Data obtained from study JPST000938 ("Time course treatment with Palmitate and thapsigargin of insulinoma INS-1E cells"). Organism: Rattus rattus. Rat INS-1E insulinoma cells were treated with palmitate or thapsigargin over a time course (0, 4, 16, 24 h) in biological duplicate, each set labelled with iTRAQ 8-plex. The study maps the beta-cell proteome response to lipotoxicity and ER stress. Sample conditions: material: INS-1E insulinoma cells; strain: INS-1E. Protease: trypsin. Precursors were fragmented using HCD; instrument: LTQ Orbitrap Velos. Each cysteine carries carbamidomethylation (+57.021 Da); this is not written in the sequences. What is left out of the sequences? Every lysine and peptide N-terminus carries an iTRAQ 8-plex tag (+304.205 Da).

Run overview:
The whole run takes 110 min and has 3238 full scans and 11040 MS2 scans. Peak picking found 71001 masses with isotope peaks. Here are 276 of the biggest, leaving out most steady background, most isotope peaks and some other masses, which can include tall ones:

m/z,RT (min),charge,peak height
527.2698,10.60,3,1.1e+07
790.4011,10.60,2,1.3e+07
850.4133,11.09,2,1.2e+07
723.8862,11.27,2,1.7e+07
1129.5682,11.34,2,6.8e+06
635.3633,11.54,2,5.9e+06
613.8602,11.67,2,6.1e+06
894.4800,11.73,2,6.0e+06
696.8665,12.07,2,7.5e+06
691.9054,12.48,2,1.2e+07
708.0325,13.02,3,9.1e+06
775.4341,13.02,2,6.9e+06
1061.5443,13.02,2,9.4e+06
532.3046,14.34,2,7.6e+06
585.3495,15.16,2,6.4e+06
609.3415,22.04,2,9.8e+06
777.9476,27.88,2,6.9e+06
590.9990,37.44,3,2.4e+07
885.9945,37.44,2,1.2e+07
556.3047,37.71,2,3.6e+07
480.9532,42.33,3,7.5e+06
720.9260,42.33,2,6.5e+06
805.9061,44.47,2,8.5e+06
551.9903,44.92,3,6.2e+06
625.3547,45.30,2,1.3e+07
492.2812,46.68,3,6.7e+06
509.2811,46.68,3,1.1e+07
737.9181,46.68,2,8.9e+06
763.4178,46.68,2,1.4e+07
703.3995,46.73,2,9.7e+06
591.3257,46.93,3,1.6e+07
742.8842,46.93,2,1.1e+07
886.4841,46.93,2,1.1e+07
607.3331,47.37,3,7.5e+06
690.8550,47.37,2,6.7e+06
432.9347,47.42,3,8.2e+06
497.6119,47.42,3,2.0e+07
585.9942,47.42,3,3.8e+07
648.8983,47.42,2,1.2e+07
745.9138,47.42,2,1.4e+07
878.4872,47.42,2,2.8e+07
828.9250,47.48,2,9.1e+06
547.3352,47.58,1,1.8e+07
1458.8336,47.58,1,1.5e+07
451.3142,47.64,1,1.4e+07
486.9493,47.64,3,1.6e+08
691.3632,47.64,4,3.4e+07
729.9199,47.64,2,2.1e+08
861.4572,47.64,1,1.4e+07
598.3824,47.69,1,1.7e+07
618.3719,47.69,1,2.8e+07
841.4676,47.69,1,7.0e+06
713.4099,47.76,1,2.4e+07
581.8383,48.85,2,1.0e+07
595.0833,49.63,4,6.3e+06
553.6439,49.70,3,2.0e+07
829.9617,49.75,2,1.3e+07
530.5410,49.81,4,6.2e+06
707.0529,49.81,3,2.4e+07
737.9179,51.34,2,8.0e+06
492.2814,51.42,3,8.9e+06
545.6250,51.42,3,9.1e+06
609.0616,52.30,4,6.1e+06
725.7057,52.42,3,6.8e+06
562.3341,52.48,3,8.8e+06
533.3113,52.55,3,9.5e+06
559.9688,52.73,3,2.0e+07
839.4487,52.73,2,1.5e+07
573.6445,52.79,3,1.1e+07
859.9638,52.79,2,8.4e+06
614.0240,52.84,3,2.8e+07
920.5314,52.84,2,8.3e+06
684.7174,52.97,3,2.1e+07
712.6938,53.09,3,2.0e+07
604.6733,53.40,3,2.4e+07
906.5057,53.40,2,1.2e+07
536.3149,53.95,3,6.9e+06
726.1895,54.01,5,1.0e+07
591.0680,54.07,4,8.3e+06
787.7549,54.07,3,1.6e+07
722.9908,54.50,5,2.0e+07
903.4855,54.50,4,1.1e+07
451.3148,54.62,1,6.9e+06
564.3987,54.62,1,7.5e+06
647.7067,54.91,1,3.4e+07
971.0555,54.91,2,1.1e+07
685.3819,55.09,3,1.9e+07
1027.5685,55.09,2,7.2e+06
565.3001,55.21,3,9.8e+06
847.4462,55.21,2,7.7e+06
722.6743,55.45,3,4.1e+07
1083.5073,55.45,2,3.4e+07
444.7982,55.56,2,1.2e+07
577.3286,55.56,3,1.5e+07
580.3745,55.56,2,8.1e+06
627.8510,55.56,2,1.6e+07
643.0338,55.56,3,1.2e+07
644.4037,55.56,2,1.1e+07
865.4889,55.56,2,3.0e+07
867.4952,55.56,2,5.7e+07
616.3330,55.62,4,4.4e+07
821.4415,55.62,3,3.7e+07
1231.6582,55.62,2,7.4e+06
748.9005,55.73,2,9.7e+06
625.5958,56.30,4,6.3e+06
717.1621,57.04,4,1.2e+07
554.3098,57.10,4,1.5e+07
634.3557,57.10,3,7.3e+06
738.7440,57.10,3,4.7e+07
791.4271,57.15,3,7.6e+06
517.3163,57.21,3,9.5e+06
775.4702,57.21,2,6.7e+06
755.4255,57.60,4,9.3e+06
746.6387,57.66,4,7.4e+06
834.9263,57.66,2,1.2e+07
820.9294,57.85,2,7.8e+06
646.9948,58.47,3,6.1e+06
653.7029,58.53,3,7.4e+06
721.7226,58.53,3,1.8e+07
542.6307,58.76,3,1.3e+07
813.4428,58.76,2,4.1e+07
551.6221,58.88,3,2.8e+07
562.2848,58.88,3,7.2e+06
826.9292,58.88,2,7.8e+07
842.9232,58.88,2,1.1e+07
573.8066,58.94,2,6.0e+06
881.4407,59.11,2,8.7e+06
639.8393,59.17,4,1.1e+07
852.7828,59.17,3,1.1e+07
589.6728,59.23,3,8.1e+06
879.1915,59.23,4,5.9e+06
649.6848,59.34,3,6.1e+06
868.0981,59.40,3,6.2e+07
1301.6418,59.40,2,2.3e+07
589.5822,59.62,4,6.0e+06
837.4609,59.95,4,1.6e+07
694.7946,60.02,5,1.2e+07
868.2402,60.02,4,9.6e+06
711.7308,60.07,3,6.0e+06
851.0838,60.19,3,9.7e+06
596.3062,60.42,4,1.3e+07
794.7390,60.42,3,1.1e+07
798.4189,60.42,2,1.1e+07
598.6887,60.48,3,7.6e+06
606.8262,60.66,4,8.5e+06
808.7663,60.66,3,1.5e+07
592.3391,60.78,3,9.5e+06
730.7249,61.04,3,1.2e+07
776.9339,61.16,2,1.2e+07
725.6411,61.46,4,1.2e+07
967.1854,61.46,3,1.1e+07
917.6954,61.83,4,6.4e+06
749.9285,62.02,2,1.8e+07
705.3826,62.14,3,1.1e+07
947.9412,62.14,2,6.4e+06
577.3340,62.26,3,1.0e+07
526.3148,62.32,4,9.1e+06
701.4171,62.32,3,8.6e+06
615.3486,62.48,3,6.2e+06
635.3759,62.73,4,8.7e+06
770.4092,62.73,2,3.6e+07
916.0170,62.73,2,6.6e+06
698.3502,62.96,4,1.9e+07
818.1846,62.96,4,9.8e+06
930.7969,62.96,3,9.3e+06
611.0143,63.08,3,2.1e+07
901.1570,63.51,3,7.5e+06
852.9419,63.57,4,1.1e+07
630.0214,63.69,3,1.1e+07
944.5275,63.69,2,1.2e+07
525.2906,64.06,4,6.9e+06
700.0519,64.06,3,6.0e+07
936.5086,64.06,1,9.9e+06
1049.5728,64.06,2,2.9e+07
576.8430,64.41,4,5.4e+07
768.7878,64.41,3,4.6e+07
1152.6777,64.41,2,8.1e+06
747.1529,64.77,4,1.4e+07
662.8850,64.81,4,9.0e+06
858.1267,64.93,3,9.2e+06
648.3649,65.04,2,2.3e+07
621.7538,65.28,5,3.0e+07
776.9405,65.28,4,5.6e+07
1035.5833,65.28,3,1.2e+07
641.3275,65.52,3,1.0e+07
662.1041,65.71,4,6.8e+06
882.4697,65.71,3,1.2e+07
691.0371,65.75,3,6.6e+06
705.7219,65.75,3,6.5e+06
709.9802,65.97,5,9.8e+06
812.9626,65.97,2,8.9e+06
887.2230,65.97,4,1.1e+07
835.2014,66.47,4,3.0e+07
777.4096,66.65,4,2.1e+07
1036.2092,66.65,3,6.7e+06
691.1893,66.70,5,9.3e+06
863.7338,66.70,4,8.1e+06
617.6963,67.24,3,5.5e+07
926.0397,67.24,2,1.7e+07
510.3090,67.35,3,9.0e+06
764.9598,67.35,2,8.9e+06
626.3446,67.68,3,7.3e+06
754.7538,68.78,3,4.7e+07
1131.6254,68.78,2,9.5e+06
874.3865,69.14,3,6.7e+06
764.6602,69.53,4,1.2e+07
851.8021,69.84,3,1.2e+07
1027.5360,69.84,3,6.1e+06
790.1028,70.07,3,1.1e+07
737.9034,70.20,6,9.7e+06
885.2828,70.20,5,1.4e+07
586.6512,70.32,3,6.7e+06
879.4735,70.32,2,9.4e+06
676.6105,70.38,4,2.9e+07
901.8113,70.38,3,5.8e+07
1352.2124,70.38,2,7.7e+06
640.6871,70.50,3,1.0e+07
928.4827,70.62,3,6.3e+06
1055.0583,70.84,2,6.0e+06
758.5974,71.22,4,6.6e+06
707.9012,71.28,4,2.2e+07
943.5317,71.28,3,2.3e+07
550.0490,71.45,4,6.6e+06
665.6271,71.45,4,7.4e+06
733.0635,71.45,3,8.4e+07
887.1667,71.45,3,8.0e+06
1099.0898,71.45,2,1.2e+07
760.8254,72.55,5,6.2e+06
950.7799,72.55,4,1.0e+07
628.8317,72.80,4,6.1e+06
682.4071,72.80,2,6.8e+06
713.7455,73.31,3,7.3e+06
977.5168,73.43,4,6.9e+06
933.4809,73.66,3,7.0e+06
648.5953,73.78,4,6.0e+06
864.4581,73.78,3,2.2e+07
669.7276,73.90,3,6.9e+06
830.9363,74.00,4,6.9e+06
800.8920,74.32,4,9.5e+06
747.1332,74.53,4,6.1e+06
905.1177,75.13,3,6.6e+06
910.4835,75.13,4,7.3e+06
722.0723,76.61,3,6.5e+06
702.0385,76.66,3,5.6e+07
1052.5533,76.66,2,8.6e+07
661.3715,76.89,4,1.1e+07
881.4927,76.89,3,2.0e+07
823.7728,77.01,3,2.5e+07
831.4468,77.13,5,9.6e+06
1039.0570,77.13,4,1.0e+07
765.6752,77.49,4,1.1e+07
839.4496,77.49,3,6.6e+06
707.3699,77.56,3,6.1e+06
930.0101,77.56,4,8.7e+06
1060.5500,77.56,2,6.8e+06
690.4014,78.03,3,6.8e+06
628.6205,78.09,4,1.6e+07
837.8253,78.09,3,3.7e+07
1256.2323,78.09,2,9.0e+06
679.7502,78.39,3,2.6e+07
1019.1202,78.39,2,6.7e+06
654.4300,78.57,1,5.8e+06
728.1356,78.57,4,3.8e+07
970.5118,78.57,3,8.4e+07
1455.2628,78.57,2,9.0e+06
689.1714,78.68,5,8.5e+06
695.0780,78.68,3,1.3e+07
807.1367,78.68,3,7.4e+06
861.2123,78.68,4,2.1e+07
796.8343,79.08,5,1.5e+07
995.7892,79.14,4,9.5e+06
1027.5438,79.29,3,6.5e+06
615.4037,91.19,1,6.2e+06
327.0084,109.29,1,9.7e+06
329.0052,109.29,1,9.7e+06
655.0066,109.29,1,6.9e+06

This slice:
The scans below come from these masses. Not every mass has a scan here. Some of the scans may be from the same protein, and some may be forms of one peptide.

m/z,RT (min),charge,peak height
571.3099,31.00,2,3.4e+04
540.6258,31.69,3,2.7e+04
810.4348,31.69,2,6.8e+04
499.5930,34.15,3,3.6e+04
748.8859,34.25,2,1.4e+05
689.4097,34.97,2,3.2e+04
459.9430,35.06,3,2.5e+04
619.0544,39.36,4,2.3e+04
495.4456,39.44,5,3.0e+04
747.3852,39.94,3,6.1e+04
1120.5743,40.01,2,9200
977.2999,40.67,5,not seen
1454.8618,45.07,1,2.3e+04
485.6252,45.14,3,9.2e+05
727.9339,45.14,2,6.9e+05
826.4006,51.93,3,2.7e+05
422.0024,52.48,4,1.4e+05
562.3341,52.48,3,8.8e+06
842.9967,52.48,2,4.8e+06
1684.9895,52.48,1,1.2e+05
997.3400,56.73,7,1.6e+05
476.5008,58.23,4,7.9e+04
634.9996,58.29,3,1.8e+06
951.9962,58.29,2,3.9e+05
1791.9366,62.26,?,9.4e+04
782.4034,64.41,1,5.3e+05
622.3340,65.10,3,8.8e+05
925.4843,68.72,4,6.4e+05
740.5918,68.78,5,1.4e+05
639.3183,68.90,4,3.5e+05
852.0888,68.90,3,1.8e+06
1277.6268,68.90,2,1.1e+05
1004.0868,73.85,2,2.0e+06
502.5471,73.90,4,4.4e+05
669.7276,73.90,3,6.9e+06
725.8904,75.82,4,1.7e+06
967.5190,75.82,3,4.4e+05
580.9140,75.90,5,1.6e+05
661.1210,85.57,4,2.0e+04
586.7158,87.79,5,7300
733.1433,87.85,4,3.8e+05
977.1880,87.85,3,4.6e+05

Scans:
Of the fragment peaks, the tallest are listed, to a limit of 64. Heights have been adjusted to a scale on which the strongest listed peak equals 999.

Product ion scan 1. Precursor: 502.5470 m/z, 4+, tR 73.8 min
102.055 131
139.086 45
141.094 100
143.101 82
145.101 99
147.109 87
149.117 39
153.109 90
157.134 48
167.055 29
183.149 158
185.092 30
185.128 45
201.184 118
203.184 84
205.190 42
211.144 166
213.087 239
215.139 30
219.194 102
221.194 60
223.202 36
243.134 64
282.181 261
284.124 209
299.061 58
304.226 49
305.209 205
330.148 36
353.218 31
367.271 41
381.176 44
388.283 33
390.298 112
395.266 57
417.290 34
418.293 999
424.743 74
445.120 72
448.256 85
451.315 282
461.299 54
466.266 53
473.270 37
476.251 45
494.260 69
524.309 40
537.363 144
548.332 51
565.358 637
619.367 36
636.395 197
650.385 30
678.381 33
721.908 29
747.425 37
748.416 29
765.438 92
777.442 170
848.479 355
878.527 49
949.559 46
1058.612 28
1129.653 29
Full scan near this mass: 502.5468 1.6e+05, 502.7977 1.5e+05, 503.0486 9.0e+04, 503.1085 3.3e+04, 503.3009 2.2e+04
Interpretation: LFPDAPLALEANK
Match probability: 99%
From: Interleukin enhancer-binding factor 3 (Ilf3, Q9JIL3, Rattus norvegicus)
Peak annotations:
102.06  Imm-E
157.13  LA-CO internal
183.15  PL-CO internal
185.09  PD-CO internal
185.13  LA internal
211.14  PL internal
213.09  PD internal
215.14  LE-CO internal
243.13  LE internal
282.18  APL internal
284.12  PDA internal
305.21  tag ion
353.22  APLA internal
381.18  PDAP internal
390.30  a1
395.27  PLAL internal
418.29  b1
451.32  y1
494.26  PDAPL internal
524.31  PLALE internal
537.36  a2
548.33  y2-NH3
565.36  b2
619.37  y3-NH3
636.40  y3
721.91  y11 2+
747.43  y4-H2O
748.42  y4-NH3
765.44  y4
777.44  b4
848.48  b5
878.53  y5
949.56  y6
1058.61  b7
1129.65  b8

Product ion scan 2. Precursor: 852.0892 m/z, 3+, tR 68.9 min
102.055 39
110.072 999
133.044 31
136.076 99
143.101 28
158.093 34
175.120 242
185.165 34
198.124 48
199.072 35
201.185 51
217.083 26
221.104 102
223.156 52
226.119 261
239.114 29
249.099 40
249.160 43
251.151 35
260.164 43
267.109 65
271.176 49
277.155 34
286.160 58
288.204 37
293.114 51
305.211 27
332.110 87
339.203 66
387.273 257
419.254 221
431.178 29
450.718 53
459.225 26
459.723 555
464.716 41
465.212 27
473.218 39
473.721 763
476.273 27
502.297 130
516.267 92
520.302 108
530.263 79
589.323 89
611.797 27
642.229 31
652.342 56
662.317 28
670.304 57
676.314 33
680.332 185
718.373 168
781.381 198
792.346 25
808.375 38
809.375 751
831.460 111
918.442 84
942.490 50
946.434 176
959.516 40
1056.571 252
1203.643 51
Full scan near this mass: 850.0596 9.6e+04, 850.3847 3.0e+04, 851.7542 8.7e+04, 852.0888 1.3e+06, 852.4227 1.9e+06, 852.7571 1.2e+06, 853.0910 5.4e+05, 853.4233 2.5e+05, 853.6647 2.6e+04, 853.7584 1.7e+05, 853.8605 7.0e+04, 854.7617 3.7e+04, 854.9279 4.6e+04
Interpretation: NTCEHIYEFPQLSEDVIR
Match probability: 99%
From: Similar to Unc-119 protein homolog (Retinal protein 4) (RRG4) (Predicted), isoform CRA_a (Unc119b, A6J1W7, Rattus norvegicus)
Peak annotations:
102.06  Imm-E
110.07  Imm-H
133.04  Imm-C(cam)
136.08  Imm-Y
158.09  y1-NH3
175.12  y1
198.12  PQ-CO internal
199.07  SE-H2O internal
217.08  SE internal
223.16  HI-CO internal
226.12  PQ internal
239.11  EH-CO internal
249.10  EH-H2O internal
249.16  IY-CO internal
251.15  HI internal
267.11  EH internal
271.18  y2-NH3
277.16  IY internal
288.20  y2
293.11  YE internal
305.21  tag ion
332.11  SED internal
339.20  PQL internal
387.27  y3
419.25  b1
431.18  SEDV internal
464.72  b5-H2O 2+
465.21  b5-NH3 2+
473.72  b5 2+
502.30  y4
520.30  b2
530.26  b6 2+
611.80  b7 2+
652.34  a3
662.32  b3-H2O
670.30  PQLSED internal
676.31  b8 2+
680.33  b3
718.37  y6
781.38  a4
792.35  b4-NH3
809.38  b4
831.46  y7
918.44  a5
942.49  y8-NH3
946.43  b5
959.52  y8
1056.57  y9
1203.64  y10

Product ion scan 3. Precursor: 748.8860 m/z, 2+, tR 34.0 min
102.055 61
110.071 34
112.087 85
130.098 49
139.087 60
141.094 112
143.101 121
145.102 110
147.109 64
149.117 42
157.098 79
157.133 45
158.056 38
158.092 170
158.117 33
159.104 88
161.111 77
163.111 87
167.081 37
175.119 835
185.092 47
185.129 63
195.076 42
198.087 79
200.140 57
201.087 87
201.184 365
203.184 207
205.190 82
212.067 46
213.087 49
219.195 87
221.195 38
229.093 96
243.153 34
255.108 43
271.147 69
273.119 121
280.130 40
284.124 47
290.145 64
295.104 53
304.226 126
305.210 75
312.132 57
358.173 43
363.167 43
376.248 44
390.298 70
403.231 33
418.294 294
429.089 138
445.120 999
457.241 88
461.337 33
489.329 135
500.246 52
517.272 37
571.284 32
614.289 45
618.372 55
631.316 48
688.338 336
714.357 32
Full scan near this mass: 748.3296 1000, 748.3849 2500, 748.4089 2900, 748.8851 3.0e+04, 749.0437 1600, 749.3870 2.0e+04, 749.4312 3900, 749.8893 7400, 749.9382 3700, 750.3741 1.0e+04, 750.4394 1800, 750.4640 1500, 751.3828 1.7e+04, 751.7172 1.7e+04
Interpretation: LAETM(+15.99)NNIDR
Match probability: 99%
From: Formin-binding protein 1-like (Fnbp1l, Q2HWF0, Rattus norvegicus)
Peak annotations:
102.06  Imm-E
112.09  Imm-R-NH3
158.09  y1-NH3
175.12  y1
273.12  y2-NH3
290.15  y2
305.21  tag ion
390.30  a1
403.23  y3
418.29  b1
461.34  a2
489.33  b2
500.25  y4-NH3
517.27  y4
614.29  y5-NH3
618.37  b3
631.32  y5
714.36  y6-CH4SO

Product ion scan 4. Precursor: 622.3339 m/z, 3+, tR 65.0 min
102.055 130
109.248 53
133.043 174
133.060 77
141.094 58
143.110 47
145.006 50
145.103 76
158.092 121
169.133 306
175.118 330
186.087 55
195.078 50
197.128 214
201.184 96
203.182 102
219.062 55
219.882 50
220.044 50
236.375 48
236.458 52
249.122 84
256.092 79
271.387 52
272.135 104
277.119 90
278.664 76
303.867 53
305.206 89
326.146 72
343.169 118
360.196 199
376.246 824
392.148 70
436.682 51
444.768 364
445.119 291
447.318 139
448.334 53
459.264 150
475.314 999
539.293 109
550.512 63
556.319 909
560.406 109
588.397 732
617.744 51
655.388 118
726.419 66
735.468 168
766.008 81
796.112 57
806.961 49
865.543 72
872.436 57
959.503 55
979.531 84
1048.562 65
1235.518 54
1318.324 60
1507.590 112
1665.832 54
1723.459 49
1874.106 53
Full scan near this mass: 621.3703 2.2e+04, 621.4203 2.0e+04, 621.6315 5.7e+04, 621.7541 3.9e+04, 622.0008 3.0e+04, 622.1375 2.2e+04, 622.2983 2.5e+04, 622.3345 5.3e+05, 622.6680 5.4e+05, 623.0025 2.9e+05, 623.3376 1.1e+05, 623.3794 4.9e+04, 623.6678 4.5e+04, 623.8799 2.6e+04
Interpretation: AVIFEDCAVPVANR
Match probability: 99%
From: Isobutyryl-CoA dehydrogenase, mitochondrial (Acad8, A0A8I5ZQL5, Rattus norvegicus)
Peak annotations:
102.06  Imm-E
133.04  Imm-C(cam)
158.09  y1-NH3
169.13  VP-CO internal
175.12  y1
186.09  AN internal
197.13  VP internal
249.12  FE-CO internal
272.14  y2-NH3
277.12  FE internal
278.66  y5 2+
305.21  tag ion
343.17  y3-NH3
360.20  y3
376.25  b1
392.15  FED internal
447.32  a2
459.26  y4
475.31  b2
539.29  y5-NH3
556.32  y5
560.41  a3
588.40  b3
655.39  y6
726.42  y7
735.47  b4
979.53  b6

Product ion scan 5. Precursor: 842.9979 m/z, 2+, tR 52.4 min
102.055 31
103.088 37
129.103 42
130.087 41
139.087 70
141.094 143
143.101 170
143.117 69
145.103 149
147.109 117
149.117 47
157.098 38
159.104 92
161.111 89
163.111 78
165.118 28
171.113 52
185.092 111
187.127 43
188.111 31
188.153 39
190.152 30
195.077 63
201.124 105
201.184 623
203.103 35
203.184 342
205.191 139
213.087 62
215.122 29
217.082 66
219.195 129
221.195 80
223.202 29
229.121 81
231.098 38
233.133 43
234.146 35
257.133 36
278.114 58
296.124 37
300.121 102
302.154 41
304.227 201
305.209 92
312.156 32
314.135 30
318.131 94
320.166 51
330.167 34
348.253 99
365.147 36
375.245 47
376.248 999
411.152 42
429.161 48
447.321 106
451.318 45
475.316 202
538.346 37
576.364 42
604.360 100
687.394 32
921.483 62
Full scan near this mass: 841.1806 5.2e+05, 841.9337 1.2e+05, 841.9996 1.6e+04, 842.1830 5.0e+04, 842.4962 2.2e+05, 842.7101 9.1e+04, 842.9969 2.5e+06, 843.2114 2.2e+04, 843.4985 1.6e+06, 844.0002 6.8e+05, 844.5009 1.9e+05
Interpretation: AVETTDIISK
Match probability: 99%
From: Serine/threonine-protein phosphatase PGAM5, mitochondrial (Pgam5, Q562B5, Rattus norvegicus)
Peak annotations:
102.06  Imm-E
300.12  TTD-H2O internal
305.21  tag ion
312.16  VET-H2O internal
318.13  TTD internal
330.17  VET internal
348.25  a1
376.25  b1
447.32  a2
451.32  y1
475.32  b2
538.35  y2
576.36  a3
604.36  b3
687.39  b4-H2O
921.48  b6

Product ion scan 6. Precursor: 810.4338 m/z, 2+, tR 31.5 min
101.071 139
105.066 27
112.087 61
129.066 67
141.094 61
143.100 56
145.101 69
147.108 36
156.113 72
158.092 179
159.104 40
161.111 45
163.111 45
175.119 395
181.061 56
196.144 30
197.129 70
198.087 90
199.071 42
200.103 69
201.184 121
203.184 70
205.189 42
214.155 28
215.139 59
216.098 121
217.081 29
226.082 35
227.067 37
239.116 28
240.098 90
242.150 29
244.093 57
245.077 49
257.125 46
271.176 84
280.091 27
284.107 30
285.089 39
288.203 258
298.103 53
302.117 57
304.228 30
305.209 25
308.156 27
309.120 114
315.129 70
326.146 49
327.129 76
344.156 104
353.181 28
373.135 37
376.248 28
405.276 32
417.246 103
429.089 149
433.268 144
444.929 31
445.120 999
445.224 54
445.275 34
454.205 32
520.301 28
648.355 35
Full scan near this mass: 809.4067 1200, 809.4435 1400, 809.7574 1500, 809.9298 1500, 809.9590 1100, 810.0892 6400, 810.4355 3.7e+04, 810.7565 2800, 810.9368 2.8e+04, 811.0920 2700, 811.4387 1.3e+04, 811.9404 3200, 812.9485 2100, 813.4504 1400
Interpretation: QSQQIAQDELR
Match probability: 99%
From: Vacuolar protein sorting-associated protein 11 homolog (Vps11, D3ZTB4, Rattus norvegicus)
Peak annotations:
101.07  Imm-Q
112.09  Imm-R-NH3
158.09  y1-NH3
175.12  y1
271.18  y2-NH3
288.20  y2
305.21  tag ion
315.13  AQD internal
326.15  SQQ-H2O internal
344.16  SQQ internal
373.14  QDE internal
405.28  a1
417.25  y3
433.27  b1
520.30  b2
648.36  b3

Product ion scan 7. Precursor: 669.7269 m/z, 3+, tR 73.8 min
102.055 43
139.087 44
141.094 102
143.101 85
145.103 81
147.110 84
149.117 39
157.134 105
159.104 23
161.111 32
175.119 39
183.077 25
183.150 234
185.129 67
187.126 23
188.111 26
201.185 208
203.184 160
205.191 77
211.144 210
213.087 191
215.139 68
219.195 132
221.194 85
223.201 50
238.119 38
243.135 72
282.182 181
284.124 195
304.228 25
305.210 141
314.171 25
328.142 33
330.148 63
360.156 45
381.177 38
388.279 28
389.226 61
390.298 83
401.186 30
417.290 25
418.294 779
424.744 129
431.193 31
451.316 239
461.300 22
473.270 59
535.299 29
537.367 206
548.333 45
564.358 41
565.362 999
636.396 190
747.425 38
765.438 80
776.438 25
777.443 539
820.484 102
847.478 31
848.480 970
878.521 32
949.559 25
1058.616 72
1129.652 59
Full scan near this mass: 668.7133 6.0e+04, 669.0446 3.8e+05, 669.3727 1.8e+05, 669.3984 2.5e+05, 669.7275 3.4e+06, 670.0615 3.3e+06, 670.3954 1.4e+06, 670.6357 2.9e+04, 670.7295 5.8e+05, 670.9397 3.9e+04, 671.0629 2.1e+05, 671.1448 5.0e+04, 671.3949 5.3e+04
The same neutral mass as scan 1, at another charge and at about the same time. The peaks in common include scan 1's b5, b7, b8, y1, y3, y4, y5 and y6.
Interpretation: LFPDAPLALEANK
Match probability: 99%
From: Interleukin enhancer-binding factor 3 (Ilf3, Q9JIL3, Rattus norvegicus)
Peak annotations:
102.06  Imm-E
157.13  LA-CO internal
183.15  PL-CO internal
185.13  LA internal
211.14  PL internal
213.09  PD internal
215.14  LE-CO internal
243.14  LE internal
282.18  APL internal
284.12  PDA internal
305.21  tag ion
314.17  ALE internal
360.16  FPD internal
381.18  PDAP internal
390.30  a1
418.29  b1
431.19  FPDA internal
451.32  y1
537.37  a2
548.33  y2-NH3
565.36  b2
636.40  y3
747.43  y4-H2O
765.44  y4
777.44  b4
820.48  a5
848.48  b5
878.52  y5
949.56  y6
1058.62  b7
1129.65  b8

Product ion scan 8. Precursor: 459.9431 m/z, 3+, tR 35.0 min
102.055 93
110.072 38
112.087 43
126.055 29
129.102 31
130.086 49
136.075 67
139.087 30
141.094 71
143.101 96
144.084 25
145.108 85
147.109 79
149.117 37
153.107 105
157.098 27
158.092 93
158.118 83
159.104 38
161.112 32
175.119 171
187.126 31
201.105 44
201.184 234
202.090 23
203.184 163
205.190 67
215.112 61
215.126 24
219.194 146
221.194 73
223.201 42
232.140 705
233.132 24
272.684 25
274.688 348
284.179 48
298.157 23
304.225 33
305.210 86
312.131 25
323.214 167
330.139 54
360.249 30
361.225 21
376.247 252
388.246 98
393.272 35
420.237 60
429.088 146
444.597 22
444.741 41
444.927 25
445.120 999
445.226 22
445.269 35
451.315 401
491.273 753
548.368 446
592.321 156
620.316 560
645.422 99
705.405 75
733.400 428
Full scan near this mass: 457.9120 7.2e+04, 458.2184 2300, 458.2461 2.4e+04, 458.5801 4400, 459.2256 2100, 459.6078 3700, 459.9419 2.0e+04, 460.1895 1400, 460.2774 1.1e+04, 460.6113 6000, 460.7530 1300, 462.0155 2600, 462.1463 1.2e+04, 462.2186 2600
Interpretation: ADELPPK
Match probability: 99%
From: Protein PRRC2A (Prrc2a, Q6MG48, Rattus norvegicus)
Peak annotations:
102.06  Imm-E
274.69  y2 2+
305.21  tag ion
323.21  y3 2+
376.25  b1
451.32  y1
491.27  b2
548.37  y2
592.32  a3
620.32  b3
645.42  y3
705.41  a4
733.40  b4

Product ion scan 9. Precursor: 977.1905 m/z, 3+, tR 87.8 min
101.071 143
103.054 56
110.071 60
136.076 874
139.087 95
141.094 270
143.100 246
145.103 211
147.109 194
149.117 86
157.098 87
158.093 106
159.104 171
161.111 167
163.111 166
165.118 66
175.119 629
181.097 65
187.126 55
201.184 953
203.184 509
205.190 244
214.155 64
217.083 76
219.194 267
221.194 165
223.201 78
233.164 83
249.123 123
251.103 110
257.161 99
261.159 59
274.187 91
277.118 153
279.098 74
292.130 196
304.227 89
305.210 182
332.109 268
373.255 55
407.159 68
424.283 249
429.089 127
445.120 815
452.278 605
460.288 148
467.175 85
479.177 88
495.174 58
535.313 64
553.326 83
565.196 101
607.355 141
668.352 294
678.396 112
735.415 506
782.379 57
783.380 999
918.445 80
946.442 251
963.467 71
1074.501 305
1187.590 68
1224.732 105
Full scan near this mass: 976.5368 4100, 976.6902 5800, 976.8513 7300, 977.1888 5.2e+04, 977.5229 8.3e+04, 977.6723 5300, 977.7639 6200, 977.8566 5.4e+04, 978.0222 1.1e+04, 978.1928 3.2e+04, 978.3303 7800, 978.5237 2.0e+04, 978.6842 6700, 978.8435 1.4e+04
Interpretation: FTDDYQLFEELGKGAFSVVR
Match probability: 99%
From: Calcium/calmodulin-dependent protein kinase type II subunit gamma (Camk2g, P11730, Rattus norvegicus)
Peak annotations:
101.07  Imm-Q
136.08  Imm-Y
158.09  y1-NH3
175.12  y1
217.08  TD internal
233.16  LF-CO internal
249.12  FE-CO internal
251.10  DY-CO internal
257.16  y2-NH3
261.16  LF internal
274.19  y2
277.12  FE internal
279.10  DY internal
292.13  YQ internal
305.21  tag ion
332.11  TDD internal
373.26  y3
407.16  DYQ internal
424.28  a1
452.28  b1
460.29  y4
495.17  TDDY internal
535.31  b2-H2O
553.33  b2
607.36  y5
668.35  b3
678.40  y6
735.42  y7
783.38  b4
918.45  a5
946.44  b5
1074.50  b6
1187.59  b7
1224.73  y9

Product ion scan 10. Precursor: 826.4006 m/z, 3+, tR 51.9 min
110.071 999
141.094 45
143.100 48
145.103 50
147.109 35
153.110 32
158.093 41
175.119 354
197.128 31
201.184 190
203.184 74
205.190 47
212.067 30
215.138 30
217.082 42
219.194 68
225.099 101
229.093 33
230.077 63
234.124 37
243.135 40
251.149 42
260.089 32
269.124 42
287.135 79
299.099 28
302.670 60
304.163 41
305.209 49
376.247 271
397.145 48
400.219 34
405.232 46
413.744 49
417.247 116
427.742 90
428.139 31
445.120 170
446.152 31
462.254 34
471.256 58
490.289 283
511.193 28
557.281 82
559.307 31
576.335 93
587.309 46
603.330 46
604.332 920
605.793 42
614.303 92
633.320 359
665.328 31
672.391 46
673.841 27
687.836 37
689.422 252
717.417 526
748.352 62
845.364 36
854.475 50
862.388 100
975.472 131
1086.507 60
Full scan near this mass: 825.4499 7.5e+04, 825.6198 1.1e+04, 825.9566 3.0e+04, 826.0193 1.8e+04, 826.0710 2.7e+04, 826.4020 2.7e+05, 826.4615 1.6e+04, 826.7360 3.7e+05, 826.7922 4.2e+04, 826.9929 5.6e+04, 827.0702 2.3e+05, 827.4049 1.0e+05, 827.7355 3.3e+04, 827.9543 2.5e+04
Interpretation: ANNLHSGDNFQLNDSEIER
Match probability: 99%
From: Oxysterol-binding protein (Osbpl8, A0A0G2JXN8, Rattus norvegicus)
Peak annotations:
110.07  Imm-H
158.09  y1-NH3
175.12  y1
215.14  EI-CO internal
217.08  SE internal
225.10  HS internal
229.09  NN internal
230.08  DN internal
243.14  EI internal
251.15  LH internal
260.09  SGD internal
287.14  y2-NH3
304.16  y2
305.21  tag ion
376.25  b1
397.15  HSGD internal
400.22  y3-NH3
417.25  y3
427.74  b5 2+
446.15  NDSE internal
462.25  b6-H2O 2+
471.26  b6 2+
490.29  b2
557.28  b8 2+
576.34  a3
587.31  b3-NH3
604.33  b3
605.79  b9-NH3 2+
614.30  b9 2+
633.32  y5
687.84  b10 2+
689.42  a4
717.42  b4
748.35  y6
845.36  y7-NH3
854.48  b5
862.39  y7
975.47  y8
1086.51  y9-NH3

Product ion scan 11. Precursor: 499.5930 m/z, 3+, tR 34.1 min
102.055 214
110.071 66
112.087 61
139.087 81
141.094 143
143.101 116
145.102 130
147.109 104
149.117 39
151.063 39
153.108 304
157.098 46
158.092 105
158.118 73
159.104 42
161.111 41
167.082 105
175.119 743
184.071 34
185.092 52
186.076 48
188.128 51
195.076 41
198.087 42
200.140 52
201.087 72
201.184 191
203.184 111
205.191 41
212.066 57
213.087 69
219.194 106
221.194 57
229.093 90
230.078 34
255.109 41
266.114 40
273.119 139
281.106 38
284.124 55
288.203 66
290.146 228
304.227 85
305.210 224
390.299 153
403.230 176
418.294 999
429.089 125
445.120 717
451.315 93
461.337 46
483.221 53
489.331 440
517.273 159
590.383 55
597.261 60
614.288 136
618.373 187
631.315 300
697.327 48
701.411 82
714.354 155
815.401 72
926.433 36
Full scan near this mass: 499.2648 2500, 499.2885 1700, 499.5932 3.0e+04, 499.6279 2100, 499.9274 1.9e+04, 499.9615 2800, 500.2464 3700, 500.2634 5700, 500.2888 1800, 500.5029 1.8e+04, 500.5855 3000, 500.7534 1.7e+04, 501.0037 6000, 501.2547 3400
The same neutral mass as scan 3, in a different charge state and at about the same time. Recurring here: that scan's b1, b2, b3, y1, y2, y3, y4 and y5.
Interpretation: LAETM(+15.99)NNIDR
Match probability: 99%
From: Formin-binding protein 1-like (Fnbp1l, Q2HWF0, Rattus norvegicus)
Peak annotations:
102.06  Imm-E
112.09  Imm-R-NH3
158.09  y1-NH3
175.12  y1
201.09  AE internal
229.09  NN internal
273.12  y2-NH3
290.15  y2
305.21  tag ion
390.30  a1
403.23  y3
418.29  b1
461.34  a2
489.33  b2
517.27  y4
590.38  a3
614.29  y5-NH3
618.37  b3
631.32  y5
701.41  b4-H2O
714.35  y6-CH4SO
815.40  y7-CH4SO

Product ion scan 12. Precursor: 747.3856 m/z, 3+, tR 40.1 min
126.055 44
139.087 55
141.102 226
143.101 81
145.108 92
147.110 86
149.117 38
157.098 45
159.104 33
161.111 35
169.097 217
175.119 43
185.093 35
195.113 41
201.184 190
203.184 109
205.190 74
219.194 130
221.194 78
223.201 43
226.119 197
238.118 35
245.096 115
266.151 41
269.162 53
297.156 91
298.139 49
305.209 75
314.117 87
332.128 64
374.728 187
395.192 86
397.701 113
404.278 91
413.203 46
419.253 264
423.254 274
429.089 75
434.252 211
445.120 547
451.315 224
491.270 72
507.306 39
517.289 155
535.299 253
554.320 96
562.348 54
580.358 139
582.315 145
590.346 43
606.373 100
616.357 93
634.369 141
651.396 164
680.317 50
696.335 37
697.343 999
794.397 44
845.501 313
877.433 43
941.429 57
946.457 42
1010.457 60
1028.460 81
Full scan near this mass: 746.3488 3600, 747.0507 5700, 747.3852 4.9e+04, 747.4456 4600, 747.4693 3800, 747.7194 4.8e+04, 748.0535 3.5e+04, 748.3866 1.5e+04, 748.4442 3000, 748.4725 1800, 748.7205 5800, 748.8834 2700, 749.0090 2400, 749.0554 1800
Interpretation: NYDPM(+15.99)SPAGAAPPAEK
Match probability: 99%
From: Poly [ADP-ribose] polymerase (Parp4, A0A096MK99, Rattus norvegicus)
Peak annotations:
141.10  PA-CO internal
157.10  SP-CO internal
169.10  PA internal
185.09  SP internal
195.11  PP internal
226.12  PAG internal
245.10  PM(+15.99) internal
266.15  APP internal
297.16  PAGA internal
298.14  PAE internal
305.21  tag ion
314.12  PM(+15.99)S-H2O internal
332.13  PM(+15.99)S internal
374.73  y4 2+
395.19  PPAE internal
419.25  b1
423.25  y5 2+
451.32  y1
554.32  a2
562.35  y2-H2O
580.36  y2
582.32  b2
634.37  y3-NH3
651.40  y3
680.32  b3-NH3
697.34  b3
794.40  b4
845.50  y5
877.43  b5-CH4SO
941.43  b5
1010.46  b6-H2O
1028.46  b6

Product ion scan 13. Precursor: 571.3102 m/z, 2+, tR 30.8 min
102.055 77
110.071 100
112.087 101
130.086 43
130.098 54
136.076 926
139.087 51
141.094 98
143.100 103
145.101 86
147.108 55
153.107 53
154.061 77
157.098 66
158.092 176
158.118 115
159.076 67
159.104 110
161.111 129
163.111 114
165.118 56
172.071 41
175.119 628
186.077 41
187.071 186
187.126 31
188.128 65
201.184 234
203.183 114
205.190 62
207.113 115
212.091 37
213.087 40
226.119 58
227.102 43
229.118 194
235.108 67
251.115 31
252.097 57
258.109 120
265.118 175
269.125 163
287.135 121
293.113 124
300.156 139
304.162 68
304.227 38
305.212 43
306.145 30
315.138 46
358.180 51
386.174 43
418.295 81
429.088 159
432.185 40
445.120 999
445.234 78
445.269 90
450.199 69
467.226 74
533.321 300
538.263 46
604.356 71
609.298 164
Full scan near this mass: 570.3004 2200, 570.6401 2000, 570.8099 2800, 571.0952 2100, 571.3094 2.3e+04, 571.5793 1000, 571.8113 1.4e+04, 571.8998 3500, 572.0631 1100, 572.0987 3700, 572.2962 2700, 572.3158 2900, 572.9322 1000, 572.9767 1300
Interpretation: IDAAYER
Match probability: 99%
From: Matrix metalloproteinase-24 (Mmp24, Q99PW6, Rattus norvegicus)
Peak annotations:
102.06  Imm-E
112.09  Imm-R-NH3
136.08  Imm-Y
158.09  y1-NH3
175.12  y1
258.11  DAA internal
287.14  y2-NH3
304.16  y2
305.21  tag ion
306.15  AAY internal
418.30  b1
450.20  y3-NH3
467.23  y3
533.32  b2
538.26  y4
604.36  b3
609.30  y5

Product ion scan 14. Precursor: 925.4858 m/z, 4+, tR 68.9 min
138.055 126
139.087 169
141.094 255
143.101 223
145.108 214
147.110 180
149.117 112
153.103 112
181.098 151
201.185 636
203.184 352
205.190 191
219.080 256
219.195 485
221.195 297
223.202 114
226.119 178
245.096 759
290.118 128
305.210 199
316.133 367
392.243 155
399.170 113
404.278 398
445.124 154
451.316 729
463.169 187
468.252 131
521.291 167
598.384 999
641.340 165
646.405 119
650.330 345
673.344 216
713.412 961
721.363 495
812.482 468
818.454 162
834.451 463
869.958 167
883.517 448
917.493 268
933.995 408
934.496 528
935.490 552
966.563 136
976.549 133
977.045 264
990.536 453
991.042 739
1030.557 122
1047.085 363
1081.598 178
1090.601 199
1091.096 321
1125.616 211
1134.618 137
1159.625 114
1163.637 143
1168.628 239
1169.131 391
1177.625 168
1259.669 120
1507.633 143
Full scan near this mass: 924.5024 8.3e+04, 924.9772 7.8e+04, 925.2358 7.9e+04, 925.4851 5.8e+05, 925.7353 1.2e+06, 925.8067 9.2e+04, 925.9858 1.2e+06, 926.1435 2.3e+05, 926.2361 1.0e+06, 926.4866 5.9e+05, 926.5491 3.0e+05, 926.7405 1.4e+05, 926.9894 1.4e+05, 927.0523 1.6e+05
Interpretation: SEEALTPQVPRPEQIISSSPM(+15.99)AM(+15.99)AVDFK
Match probability: 99%
From: Nuclear transport factor 2-like export factor 2 (Nxt2, A0A8I5ZTZ1, Rattus norvegicus)
Peak annotations:
219.08  M(+15.99)A internal
226.12  PQ internal
245.10  PM(+15.99) internal
290.12  AM(+15.99)A internal
305.21  tag ion
316.13  PM(+15.99)A internal
392.24  b1
451.32  y1
463.17  PM(+15.99)AM(+15.99) internal
521.29  b2
598.38  y2
641.34  y9-CH4SO 2+
650.33  b3
673.34  y9 2+
713.41  y3
721.36  b4
812.48  y4
834.45  b5
869.96  b13 2+
883.52  y5
917.49  b6-H2O
934.00  b14 2+
934.50  b14 2+ isotope
935.49  b6
966.56  y6-CH4SO
990.54  b15 2+
991.04  b15 2+ isotope
1030.56  y6
1047.09  b16 2+
1081.60  b17-H2O 2+
1090.60  b17 2+
1091.10  b17 2+ isotope
1125.62  b18-NH3 2+
1168.63  b19-H2O 2+
1169.13  b19-NH3 2+
1177.63  b19 2+
1259.67  b9

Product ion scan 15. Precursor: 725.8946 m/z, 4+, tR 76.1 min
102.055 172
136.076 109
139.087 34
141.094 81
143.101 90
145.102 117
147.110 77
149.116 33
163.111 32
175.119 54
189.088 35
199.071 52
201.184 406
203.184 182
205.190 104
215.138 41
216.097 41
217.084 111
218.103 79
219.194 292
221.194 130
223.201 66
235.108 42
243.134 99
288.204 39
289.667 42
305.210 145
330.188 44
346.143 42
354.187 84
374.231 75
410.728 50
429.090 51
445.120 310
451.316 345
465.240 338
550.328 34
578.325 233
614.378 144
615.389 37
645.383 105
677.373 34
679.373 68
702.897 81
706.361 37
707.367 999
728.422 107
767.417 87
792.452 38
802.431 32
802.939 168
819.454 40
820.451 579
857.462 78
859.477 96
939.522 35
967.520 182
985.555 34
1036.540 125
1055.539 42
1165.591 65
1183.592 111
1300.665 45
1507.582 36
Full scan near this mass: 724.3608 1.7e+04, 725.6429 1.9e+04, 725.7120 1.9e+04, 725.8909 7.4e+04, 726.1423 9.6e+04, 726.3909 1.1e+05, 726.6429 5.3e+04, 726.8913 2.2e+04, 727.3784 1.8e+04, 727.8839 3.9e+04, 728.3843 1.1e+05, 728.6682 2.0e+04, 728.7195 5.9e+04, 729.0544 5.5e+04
Interpretation: CLELFSELAEDKENYK
Match probability: 99%
From: Heat shock protein HSP 90-beta (Hsp90ab1, P34058, Rattus norvegicus)
Peak annotations:
102.06  Imm-E
136.08  Imm-Y
189.09  SE-CO internal
199.07  SE-H2O internal
215.14  LE-CO internal
217.08  SE internal
235.11  FS internal
243.13  LE internal
305.21  tag ion
451.32  y1
465.24  b1
550.33  a2
578.33  b2
614.38  y2
615.39  y2 isotope
645.38  y5 2+
677.37  EDK internal
679.37  a3
702.90  y6 2+
707.37  b3
728.42  y3
767.42  y7 2+
792.45  a4
802.94  y8 2+
820.45  b4
857.46  y4
859.48  y9 2+
939.52  a5
967.52  b5
1036.54  b6-H2O
1165.59  b7-H2O
1183.59  b7

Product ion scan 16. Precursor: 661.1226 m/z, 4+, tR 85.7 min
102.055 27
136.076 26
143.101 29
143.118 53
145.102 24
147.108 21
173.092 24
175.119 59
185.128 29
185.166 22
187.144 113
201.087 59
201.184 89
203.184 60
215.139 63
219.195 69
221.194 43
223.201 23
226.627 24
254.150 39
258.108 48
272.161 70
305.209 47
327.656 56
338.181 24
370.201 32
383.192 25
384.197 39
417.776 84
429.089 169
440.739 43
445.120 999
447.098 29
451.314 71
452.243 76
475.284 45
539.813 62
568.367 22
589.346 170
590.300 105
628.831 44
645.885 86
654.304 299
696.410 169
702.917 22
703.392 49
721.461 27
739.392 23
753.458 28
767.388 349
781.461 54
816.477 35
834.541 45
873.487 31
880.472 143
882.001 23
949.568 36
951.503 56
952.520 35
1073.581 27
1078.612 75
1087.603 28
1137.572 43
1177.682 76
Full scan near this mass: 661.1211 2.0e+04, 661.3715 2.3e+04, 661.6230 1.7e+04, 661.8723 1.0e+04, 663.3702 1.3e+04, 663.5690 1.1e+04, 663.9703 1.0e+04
Interpretation: M(+15.99)SDILAEGITIVEDINKR
Match probability: 99%
From: Syntaxin-binding protein 2 (Stxbp2, Q62753, Rattus norvegicus)
Peak annotations:
102.06  Imm-E
175.12  y1
254.15  GIT-H2O internal
258.11  AEG internal
272.16  GIT internal
305.21  tag ion
417.78  y4 2+
452.24  b1
475.28  y5 2+
539.81  y6 2+
589.35  y7 2+
590.30  b3-CH4SO
645.89  y8 2+
654.30  b3
696.41  y9 2+
703.39  b4-CH4SO
721.46  y3
739.39  a4
767.39  b4
781.46  y11 2+
816.48  b5-CH4SO
834.54  y4
880.47  b5
949.57  y5
951.50  b6
952.52  b6 isotope
1073.58  b8-CH4SO
1078.61  y6
1137.57  b8
1177.68  y7

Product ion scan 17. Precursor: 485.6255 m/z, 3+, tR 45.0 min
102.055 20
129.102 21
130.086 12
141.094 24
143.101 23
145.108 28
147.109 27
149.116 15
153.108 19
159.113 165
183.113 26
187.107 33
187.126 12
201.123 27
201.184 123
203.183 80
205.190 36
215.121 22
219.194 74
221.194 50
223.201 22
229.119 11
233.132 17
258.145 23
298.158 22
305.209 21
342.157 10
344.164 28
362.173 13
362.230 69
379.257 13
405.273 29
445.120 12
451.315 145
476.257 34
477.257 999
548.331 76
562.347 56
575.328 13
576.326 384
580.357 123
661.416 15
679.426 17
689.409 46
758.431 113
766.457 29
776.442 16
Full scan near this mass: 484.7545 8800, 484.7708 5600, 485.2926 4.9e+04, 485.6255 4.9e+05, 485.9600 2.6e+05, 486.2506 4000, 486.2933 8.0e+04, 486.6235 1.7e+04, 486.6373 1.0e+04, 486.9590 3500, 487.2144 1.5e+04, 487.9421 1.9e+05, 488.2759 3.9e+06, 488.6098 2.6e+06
Interpretation: GDVISVEK
Match probability: 99%
From: Integrin-linked kinase-associated serine/threonine phosphatase 2C (Ilkap, Q9Z1Z6, Rattus norvegicus)
Peak annotations:
102.06  Imm-E
159.11  SV-CO internal
183.11  IS-H2O internal
187.11  SV internal
201.12  IS internal
229.12  VE internal
305.21  tag ion
362.23  b1
451.32  y1
477.26  b2
548.33  a3
562.35  y2-H2O
576.33  b3
580.36  y2
661.42  y3-H2O
679.43  y3
689.41  b4
758.43  b5-H2O
766.46  y4
776.44  b5

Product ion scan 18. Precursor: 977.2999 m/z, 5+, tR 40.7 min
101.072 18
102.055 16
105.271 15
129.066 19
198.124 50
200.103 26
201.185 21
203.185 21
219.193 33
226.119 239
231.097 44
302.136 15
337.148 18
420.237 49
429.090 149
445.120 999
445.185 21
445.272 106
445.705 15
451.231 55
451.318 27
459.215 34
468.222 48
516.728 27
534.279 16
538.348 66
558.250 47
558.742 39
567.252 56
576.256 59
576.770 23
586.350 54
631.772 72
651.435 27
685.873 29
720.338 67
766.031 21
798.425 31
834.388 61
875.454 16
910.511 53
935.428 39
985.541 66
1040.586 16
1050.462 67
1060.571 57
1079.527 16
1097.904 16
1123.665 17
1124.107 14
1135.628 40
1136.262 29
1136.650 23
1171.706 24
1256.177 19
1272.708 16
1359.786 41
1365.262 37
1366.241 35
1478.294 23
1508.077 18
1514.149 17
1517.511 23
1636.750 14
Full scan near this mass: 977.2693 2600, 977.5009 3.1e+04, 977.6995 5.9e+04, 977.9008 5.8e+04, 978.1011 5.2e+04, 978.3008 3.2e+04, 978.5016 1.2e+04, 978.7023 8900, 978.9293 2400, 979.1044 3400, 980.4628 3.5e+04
Interpretation: DGGGENTDTEAQPQPQPQPPSSNKRPSNSTPPPTQLSK
Match probability: 90%
From: Serine/threonine-protein phosphatase 2A 56 kDa regulatory subunit (Ppp2r5d, A0A8I6A6K6, Rattus norvegicus)
Peak annotations:
101.07  Imm-Q
102.06  Imm-E
420.24  b1
451.32  y1
534.28  b3
538.35  y2
586.35  y8 2+
651.44  y3
720.34  b5
834.39  b6
935.43  b7
1050.46  b8
1123.67  y15 2+
1171.71  y8
1359.79  y10

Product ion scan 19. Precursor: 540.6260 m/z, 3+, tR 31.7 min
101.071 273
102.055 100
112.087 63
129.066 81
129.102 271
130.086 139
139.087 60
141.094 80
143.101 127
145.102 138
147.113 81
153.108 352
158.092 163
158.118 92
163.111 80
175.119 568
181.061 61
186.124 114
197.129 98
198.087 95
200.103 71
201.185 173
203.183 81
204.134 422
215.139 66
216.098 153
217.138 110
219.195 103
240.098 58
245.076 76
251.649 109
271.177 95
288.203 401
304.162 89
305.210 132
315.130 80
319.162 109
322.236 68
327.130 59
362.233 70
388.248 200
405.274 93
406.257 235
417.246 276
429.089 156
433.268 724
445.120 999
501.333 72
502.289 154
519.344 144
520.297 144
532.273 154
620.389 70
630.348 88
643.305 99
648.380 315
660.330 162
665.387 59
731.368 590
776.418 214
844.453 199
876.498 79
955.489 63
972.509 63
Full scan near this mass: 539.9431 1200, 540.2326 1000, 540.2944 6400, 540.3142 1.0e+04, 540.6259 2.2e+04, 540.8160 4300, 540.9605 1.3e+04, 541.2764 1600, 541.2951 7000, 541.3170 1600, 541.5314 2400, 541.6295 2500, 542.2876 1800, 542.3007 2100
The same neutral mass as scan 6, in a different charge state and at about the same time. Recurring here: scan 6's b1, y1, y2 and y3.
Interpretation: QSQQIAQDELR
Match probability: 99%
From: Vacuolar protein sorting-associated protein 11 homolog (Vps11, D3ZTB4, Rattus norvegicus)
Peak annotations:
101.07  Imm-Q
102.06  Imm-E
112.09  Imm-R-NH3
158.09  y1-NH3
175.12  y1
198.09  SQ-H2O internal
200.10  AQ internal
216.10  SQ internal
245.08  DE internal
271.18  y2-NH3
288.20  y2
305.21  tag ion
315.13  AQD internal
405.27  a1
417.25  y3
433.27  b1
502.29  b2-H2O
532.27  y4
630.35  b3-H2O
643.31  y5-NH3
660.33  y5
731.37  y6
776.42  b4
844.45  y7
955.49  y8-NH3
972.51  y8

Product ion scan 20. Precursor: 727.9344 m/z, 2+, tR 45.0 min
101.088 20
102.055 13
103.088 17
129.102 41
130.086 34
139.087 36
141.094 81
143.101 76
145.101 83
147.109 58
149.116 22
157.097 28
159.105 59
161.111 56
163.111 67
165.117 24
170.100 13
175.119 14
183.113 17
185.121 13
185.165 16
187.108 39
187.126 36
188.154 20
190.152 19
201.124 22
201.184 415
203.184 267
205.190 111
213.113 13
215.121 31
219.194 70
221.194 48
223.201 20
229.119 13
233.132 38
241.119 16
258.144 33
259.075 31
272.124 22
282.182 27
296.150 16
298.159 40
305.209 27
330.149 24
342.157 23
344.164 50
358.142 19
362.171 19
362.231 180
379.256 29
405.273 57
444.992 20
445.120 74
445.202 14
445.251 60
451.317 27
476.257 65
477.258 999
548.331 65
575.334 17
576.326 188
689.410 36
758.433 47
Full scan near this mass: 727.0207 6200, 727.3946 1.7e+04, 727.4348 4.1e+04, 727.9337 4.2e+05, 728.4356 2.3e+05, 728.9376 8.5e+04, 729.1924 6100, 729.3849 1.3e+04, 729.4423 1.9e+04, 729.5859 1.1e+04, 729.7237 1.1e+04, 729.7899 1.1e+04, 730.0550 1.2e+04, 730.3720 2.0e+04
Same neutral mass as scan 17, at another charge and at about the same time. Recurring here: scan 17's b1, b2, b3, b4 and y1.
Interpretation: GDVISVEK
Match probability: 99%
From: Integrin-linked kinase-associated serine/threonine phosphatase 2C (Ilkap, Q9Z1Z6, Rattus norvegicus)
Peak annotations:
102.06  Imm-E
305.21  tag ion
362.23  b1
451.32  y1
477.26  b2
548.33  a3
576.33  b3
689.41  b4
758.43  b5-H2O

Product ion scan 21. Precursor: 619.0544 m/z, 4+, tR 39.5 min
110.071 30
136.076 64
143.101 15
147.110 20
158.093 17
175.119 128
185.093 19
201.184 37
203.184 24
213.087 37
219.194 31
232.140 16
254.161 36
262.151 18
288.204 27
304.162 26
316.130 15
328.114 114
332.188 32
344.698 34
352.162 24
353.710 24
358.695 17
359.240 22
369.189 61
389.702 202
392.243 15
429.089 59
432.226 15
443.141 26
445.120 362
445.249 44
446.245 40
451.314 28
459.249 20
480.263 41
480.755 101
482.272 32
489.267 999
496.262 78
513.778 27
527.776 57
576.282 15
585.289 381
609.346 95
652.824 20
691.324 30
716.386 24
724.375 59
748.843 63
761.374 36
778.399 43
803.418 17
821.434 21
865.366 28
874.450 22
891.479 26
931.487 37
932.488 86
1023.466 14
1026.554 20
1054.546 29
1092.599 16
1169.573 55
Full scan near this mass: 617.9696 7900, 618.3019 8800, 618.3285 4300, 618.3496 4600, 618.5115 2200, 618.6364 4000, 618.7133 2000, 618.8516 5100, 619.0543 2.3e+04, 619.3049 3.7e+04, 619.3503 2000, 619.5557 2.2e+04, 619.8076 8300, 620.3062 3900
Interpretation: SRDDLYDPDDPRDLPHSR
Match probability: 99%
From: Lipolysis-stimulated lipoprotein receptor (Lsr, Q9WU74, Rattus norvegicus)
Peak annotations:
110.07  Imm-H
136.08  Imm-Y
158.09  y1-NH3
175.12  y1
185.09  DP-CO internal
213.09  DP internal
254.16  PR internal
262.15  y2
328.11  DPD internal
332.19  b3 2+
369.19  DPR internal
389.70  b4 2+
392.24  b1
432.23  y7-NH3 2+
443.14  DPDD internal
446.25  b5 2+
480.26  y8-H2O 2+
480.76  y8-NH3 2+
482.27  PRDL internal
489.27  y8 2+
496.26  y4
527.78  b6 2+
576.28  b7-H2O 2+
585.29  b7 2+
609.35  y5
652.82  y11 2+
691.32  b9 2+
716.39  PRDLPH internal
724.38  y6
748.84  b10 2+
761.37  b4-NH3
778.40  b4
874.45  b5-NH3
891.48  b5
1026.55  a6
1054.55  b6
1169.57  b7

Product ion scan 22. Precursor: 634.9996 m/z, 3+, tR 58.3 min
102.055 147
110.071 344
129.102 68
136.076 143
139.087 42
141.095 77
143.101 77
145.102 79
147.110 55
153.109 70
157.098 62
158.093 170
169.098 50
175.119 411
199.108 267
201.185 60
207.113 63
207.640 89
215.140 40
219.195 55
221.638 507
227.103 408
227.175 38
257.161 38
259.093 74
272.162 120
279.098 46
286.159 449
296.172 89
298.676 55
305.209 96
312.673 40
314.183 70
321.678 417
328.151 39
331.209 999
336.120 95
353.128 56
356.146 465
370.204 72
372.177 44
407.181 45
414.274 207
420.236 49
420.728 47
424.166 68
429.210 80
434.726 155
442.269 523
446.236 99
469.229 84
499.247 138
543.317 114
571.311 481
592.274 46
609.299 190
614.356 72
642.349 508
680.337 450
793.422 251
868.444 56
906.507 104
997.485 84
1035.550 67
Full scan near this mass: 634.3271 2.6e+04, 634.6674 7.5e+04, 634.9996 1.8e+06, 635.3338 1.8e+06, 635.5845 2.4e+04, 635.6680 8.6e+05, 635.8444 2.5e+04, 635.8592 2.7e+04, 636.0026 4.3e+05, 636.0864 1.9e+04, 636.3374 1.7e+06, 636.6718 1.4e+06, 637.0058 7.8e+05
Interpretation: HEAPEELLAYDGVR
Match probability: 99%
From: Transducin beta-like protein 3 (Tbl3, Q5U2W5, Rattus norvegicus)
Peak annotations:
102.06  Imm-E
110.07  Imm-H
129.10  GV-CO internal
136.08  Imm-Y
157.10  GV internal
158.09  y1-NH3
169.10  AP internal
175.12  y1
199.11  PE-CO internal
221.64  b1 2+
227.10  PE internal
227.18  LL internal
257.16  y2-NH3
259.09  EE internal
279.10  YD internal
286.16  b2 2+
305.21  tag ion
312.67  b3-H2O 2+
314.18  y3-NH3
321.68  b3 2+
331.21  y3
336.12  YDG internal
356.15  PEE internal
370.20  b4 2+
372.18  EEL internal
414.27  a1
429.21  y4-NH3
434.73  b5 2+
442.27  b1
446.24  y4
469.23  PEEL internal
499.25  b6 2+
543.32  a2
571.31  b2
592.27  y5-NH3
609.30  y5
614.36  a3
642.35  b3
680.34  y6
793.42  y7
868.44  b5
906.51  y8
997.49  b6
1035.55  y9

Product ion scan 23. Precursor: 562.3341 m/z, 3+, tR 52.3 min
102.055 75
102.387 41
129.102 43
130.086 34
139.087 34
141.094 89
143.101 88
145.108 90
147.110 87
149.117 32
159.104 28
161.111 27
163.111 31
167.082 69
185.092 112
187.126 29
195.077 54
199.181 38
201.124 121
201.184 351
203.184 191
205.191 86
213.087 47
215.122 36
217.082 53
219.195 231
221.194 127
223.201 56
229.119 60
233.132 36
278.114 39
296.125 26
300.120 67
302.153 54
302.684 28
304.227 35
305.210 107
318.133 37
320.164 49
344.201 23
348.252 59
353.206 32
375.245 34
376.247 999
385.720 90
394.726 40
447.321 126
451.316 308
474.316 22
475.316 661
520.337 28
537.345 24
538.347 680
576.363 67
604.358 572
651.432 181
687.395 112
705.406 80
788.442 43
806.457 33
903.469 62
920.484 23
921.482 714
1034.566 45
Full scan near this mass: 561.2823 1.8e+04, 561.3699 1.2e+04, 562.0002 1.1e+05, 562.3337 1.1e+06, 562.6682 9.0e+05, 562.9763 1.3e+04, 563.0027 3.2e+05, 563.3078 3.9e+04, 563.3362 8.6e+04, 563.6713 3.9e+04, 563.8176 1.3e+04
The same neutral mass as scan 5, in a different charge state and at about the same time. Recurring here: scan 5's b1, b2, b3, b6, y1 and y2.
Interpretation: AVETTDIISK
Match probability: 99%
From: Serine/threonine-protein phosphatase PGAM5, mitochondrial (Pgam5, Q562B5, Rattus norvegicus)
Peak annotations:
102.06  Imm-E
201.12  IS internal
217.08  TD internal
229.12  VE internal
300.12  TTD-H2O internal
305.21  tag ion
318.13  TTD internal
348.25  a1
376.25  b1
447.32  a2
451.32  y1
475.32  b2
520.34  y2-H2O
538.35  y2
576.36  a3
604.36  b3
651.43  y3
687.40  b4-H2O
705.41  b4
788.44  b5-H2O
806.46  b5
903.47  b6-H2O
921.48  b6
1034.57  b7

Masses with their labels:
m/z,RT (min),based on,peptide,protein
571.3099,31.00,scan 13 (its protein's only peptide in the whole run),IDAAYER,Mmp24 (rests on one peptide)
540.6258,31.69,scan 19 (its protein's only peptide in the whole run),QSQQIAQDELR,Vps11 (rests on one peptide)
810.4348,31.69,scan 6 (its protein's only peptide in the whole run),QSQQIAQDELR,Vps11 (rests on one peptide)
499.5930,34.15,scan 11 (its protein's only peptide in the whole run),LAETM(+15.99)NNIDR,Fnbp1l (rests on one peptide)
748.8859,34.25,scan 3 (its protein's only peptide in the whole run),LAETM(+15.99)NNIDR,Fnbp1l (rests on one peptide)
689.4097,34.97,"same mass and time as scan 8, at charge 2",ADELPPK,Prrc2a
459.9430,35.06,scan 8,ADELPPK,Prrc2a
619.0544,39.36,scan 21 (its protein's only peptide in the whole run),SRDDLYDPDDPRDLPHSR,Lsr (rests on one peptide)
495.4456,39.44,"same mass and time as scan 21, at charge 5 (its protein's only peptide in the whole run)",SRDDLYDPDDPRDLPHSR,Lsr (rests on one peptide)
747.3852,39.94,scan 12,NYDPM(+15.99)SPAGAAPPAEK,Parp4
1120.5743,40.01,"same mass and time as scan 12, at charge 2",NYDPM(+15.99)SPAGAAPPAEK,Parp4
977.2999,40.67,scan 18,DGGGENTDTEAQPQPQPQPPSSNKRPSNSTPPPTQLSK,Ppp2r5d
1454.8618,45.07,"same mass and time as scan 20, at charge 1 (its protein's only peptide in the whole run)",GDVISVEK,Ilkap (rests on one peptide)
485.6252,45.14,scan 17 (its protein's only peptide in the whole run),GDVISVEK,Ilkap (rests on one peptide)
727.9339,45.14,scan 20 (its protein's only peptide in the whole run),GDVISVEK,Ilkap (rests on one peptide)
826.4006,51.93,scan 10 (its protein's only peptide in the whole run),ANNLHSGDNFQLNDSEIER,Osbpl8 (rests on one peptide)
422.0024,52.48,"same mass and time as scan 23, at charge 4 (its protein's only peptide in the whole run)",AVETTDIISK,Pgam5 (rests on one peptide)
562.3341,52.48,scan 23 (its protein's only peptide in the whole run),AVETTDIISK,Pgam5 (rests on one peptide)
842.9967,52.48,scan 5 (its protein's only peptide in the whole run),AVETTDIISK,Pgam5 (rests on one peptide)
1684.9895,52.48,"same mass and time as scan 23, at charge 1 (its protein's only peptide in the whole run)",AVETTDIISK,Pgam5 (rests on one peptide)
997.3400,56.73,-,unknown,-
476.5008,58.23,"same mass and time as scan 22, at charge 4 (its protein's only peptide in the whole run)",HEAPEELLAYDGVR,Tbl3 (rests on one peptide)
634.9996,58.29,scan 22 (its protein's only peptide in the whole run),HEAPEELLAYDGVR,Tbl3 (rests on one peptide)
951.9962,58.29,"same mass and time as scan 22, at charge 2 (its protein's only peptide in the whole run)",HEAPEELLAYDGVR,Tbl3 (rests on one peptide)
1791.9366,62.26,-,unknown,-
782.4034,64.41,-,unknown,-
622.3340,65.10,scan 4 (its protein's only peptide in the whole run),AVIFEDCAVPVANR,Acad8 (rests on one peptide)
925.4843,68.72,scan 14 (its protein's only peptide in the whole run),SEEALTPQVPRPEQIISSSPM(+15.99)AM(+15.99)AVDFK,Nxt2 (rests on one peptide)
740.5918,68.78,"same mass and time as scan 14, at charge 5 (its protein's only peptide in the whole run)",SEEALTPQVPRPEQIISSSPM(+15.99)AM(+15.99)AVDFK,Nxt2 (rests on one peptide)
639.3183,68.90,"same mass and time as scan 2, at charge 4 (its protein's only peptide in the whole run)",NTCEHIYEFPQLSEDVIR,Unc119b (rests on one peptide)
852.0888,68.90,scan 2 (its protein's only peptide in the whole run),NTCEHIYEFPQLSEDVIR,Unc119b (rests on one peptide)
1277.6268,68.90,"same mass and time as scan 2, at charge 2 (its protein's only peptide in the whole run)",NTCEHIYEFPQLSEDVIR,Unc119b (rests on one peptide)
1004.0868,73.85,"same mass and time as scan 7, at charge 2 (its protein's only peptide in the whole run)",LFPDAPLALEANK,Ilf3 (rests on one peptide)
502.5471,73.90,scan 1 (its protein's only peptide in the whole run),LFPDAPLALEANK,Ilf3 (rests on one peptide)
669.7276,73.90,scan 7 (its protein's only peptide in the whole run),LFPDAPLALEANK,Ilf3 (rests on one peptide)
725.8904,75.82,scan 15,CLELFSELAEDKENYK,Hsp90ab1
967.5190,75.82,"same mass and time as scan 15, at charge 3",CLELFSELAEDKENYK,Hsp90ab1
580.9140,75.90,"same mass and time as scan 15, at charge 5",CLELFSELAEDKENYK,Hsp90ab1
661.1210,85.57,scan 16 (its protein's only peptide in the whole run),M(+15.99)SDILAEGITIVEDINKR,Stxbp2 (rests on one peptide)
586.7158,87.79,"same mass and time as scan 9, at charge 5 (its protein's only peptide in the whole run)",FTDDYQLFEELGKGAFSVVR,Camk2g (rests on one peptide)
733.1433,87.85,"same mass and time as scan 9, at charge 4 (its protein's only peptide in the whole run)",FTDDYQLFEELGKGAFSVVR,Camk2g (rests on one peptide)
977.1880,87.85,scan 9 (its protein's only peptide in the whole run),FTDDYQLFEELGKGAFSVVR,Camk2g (rests on one peptide)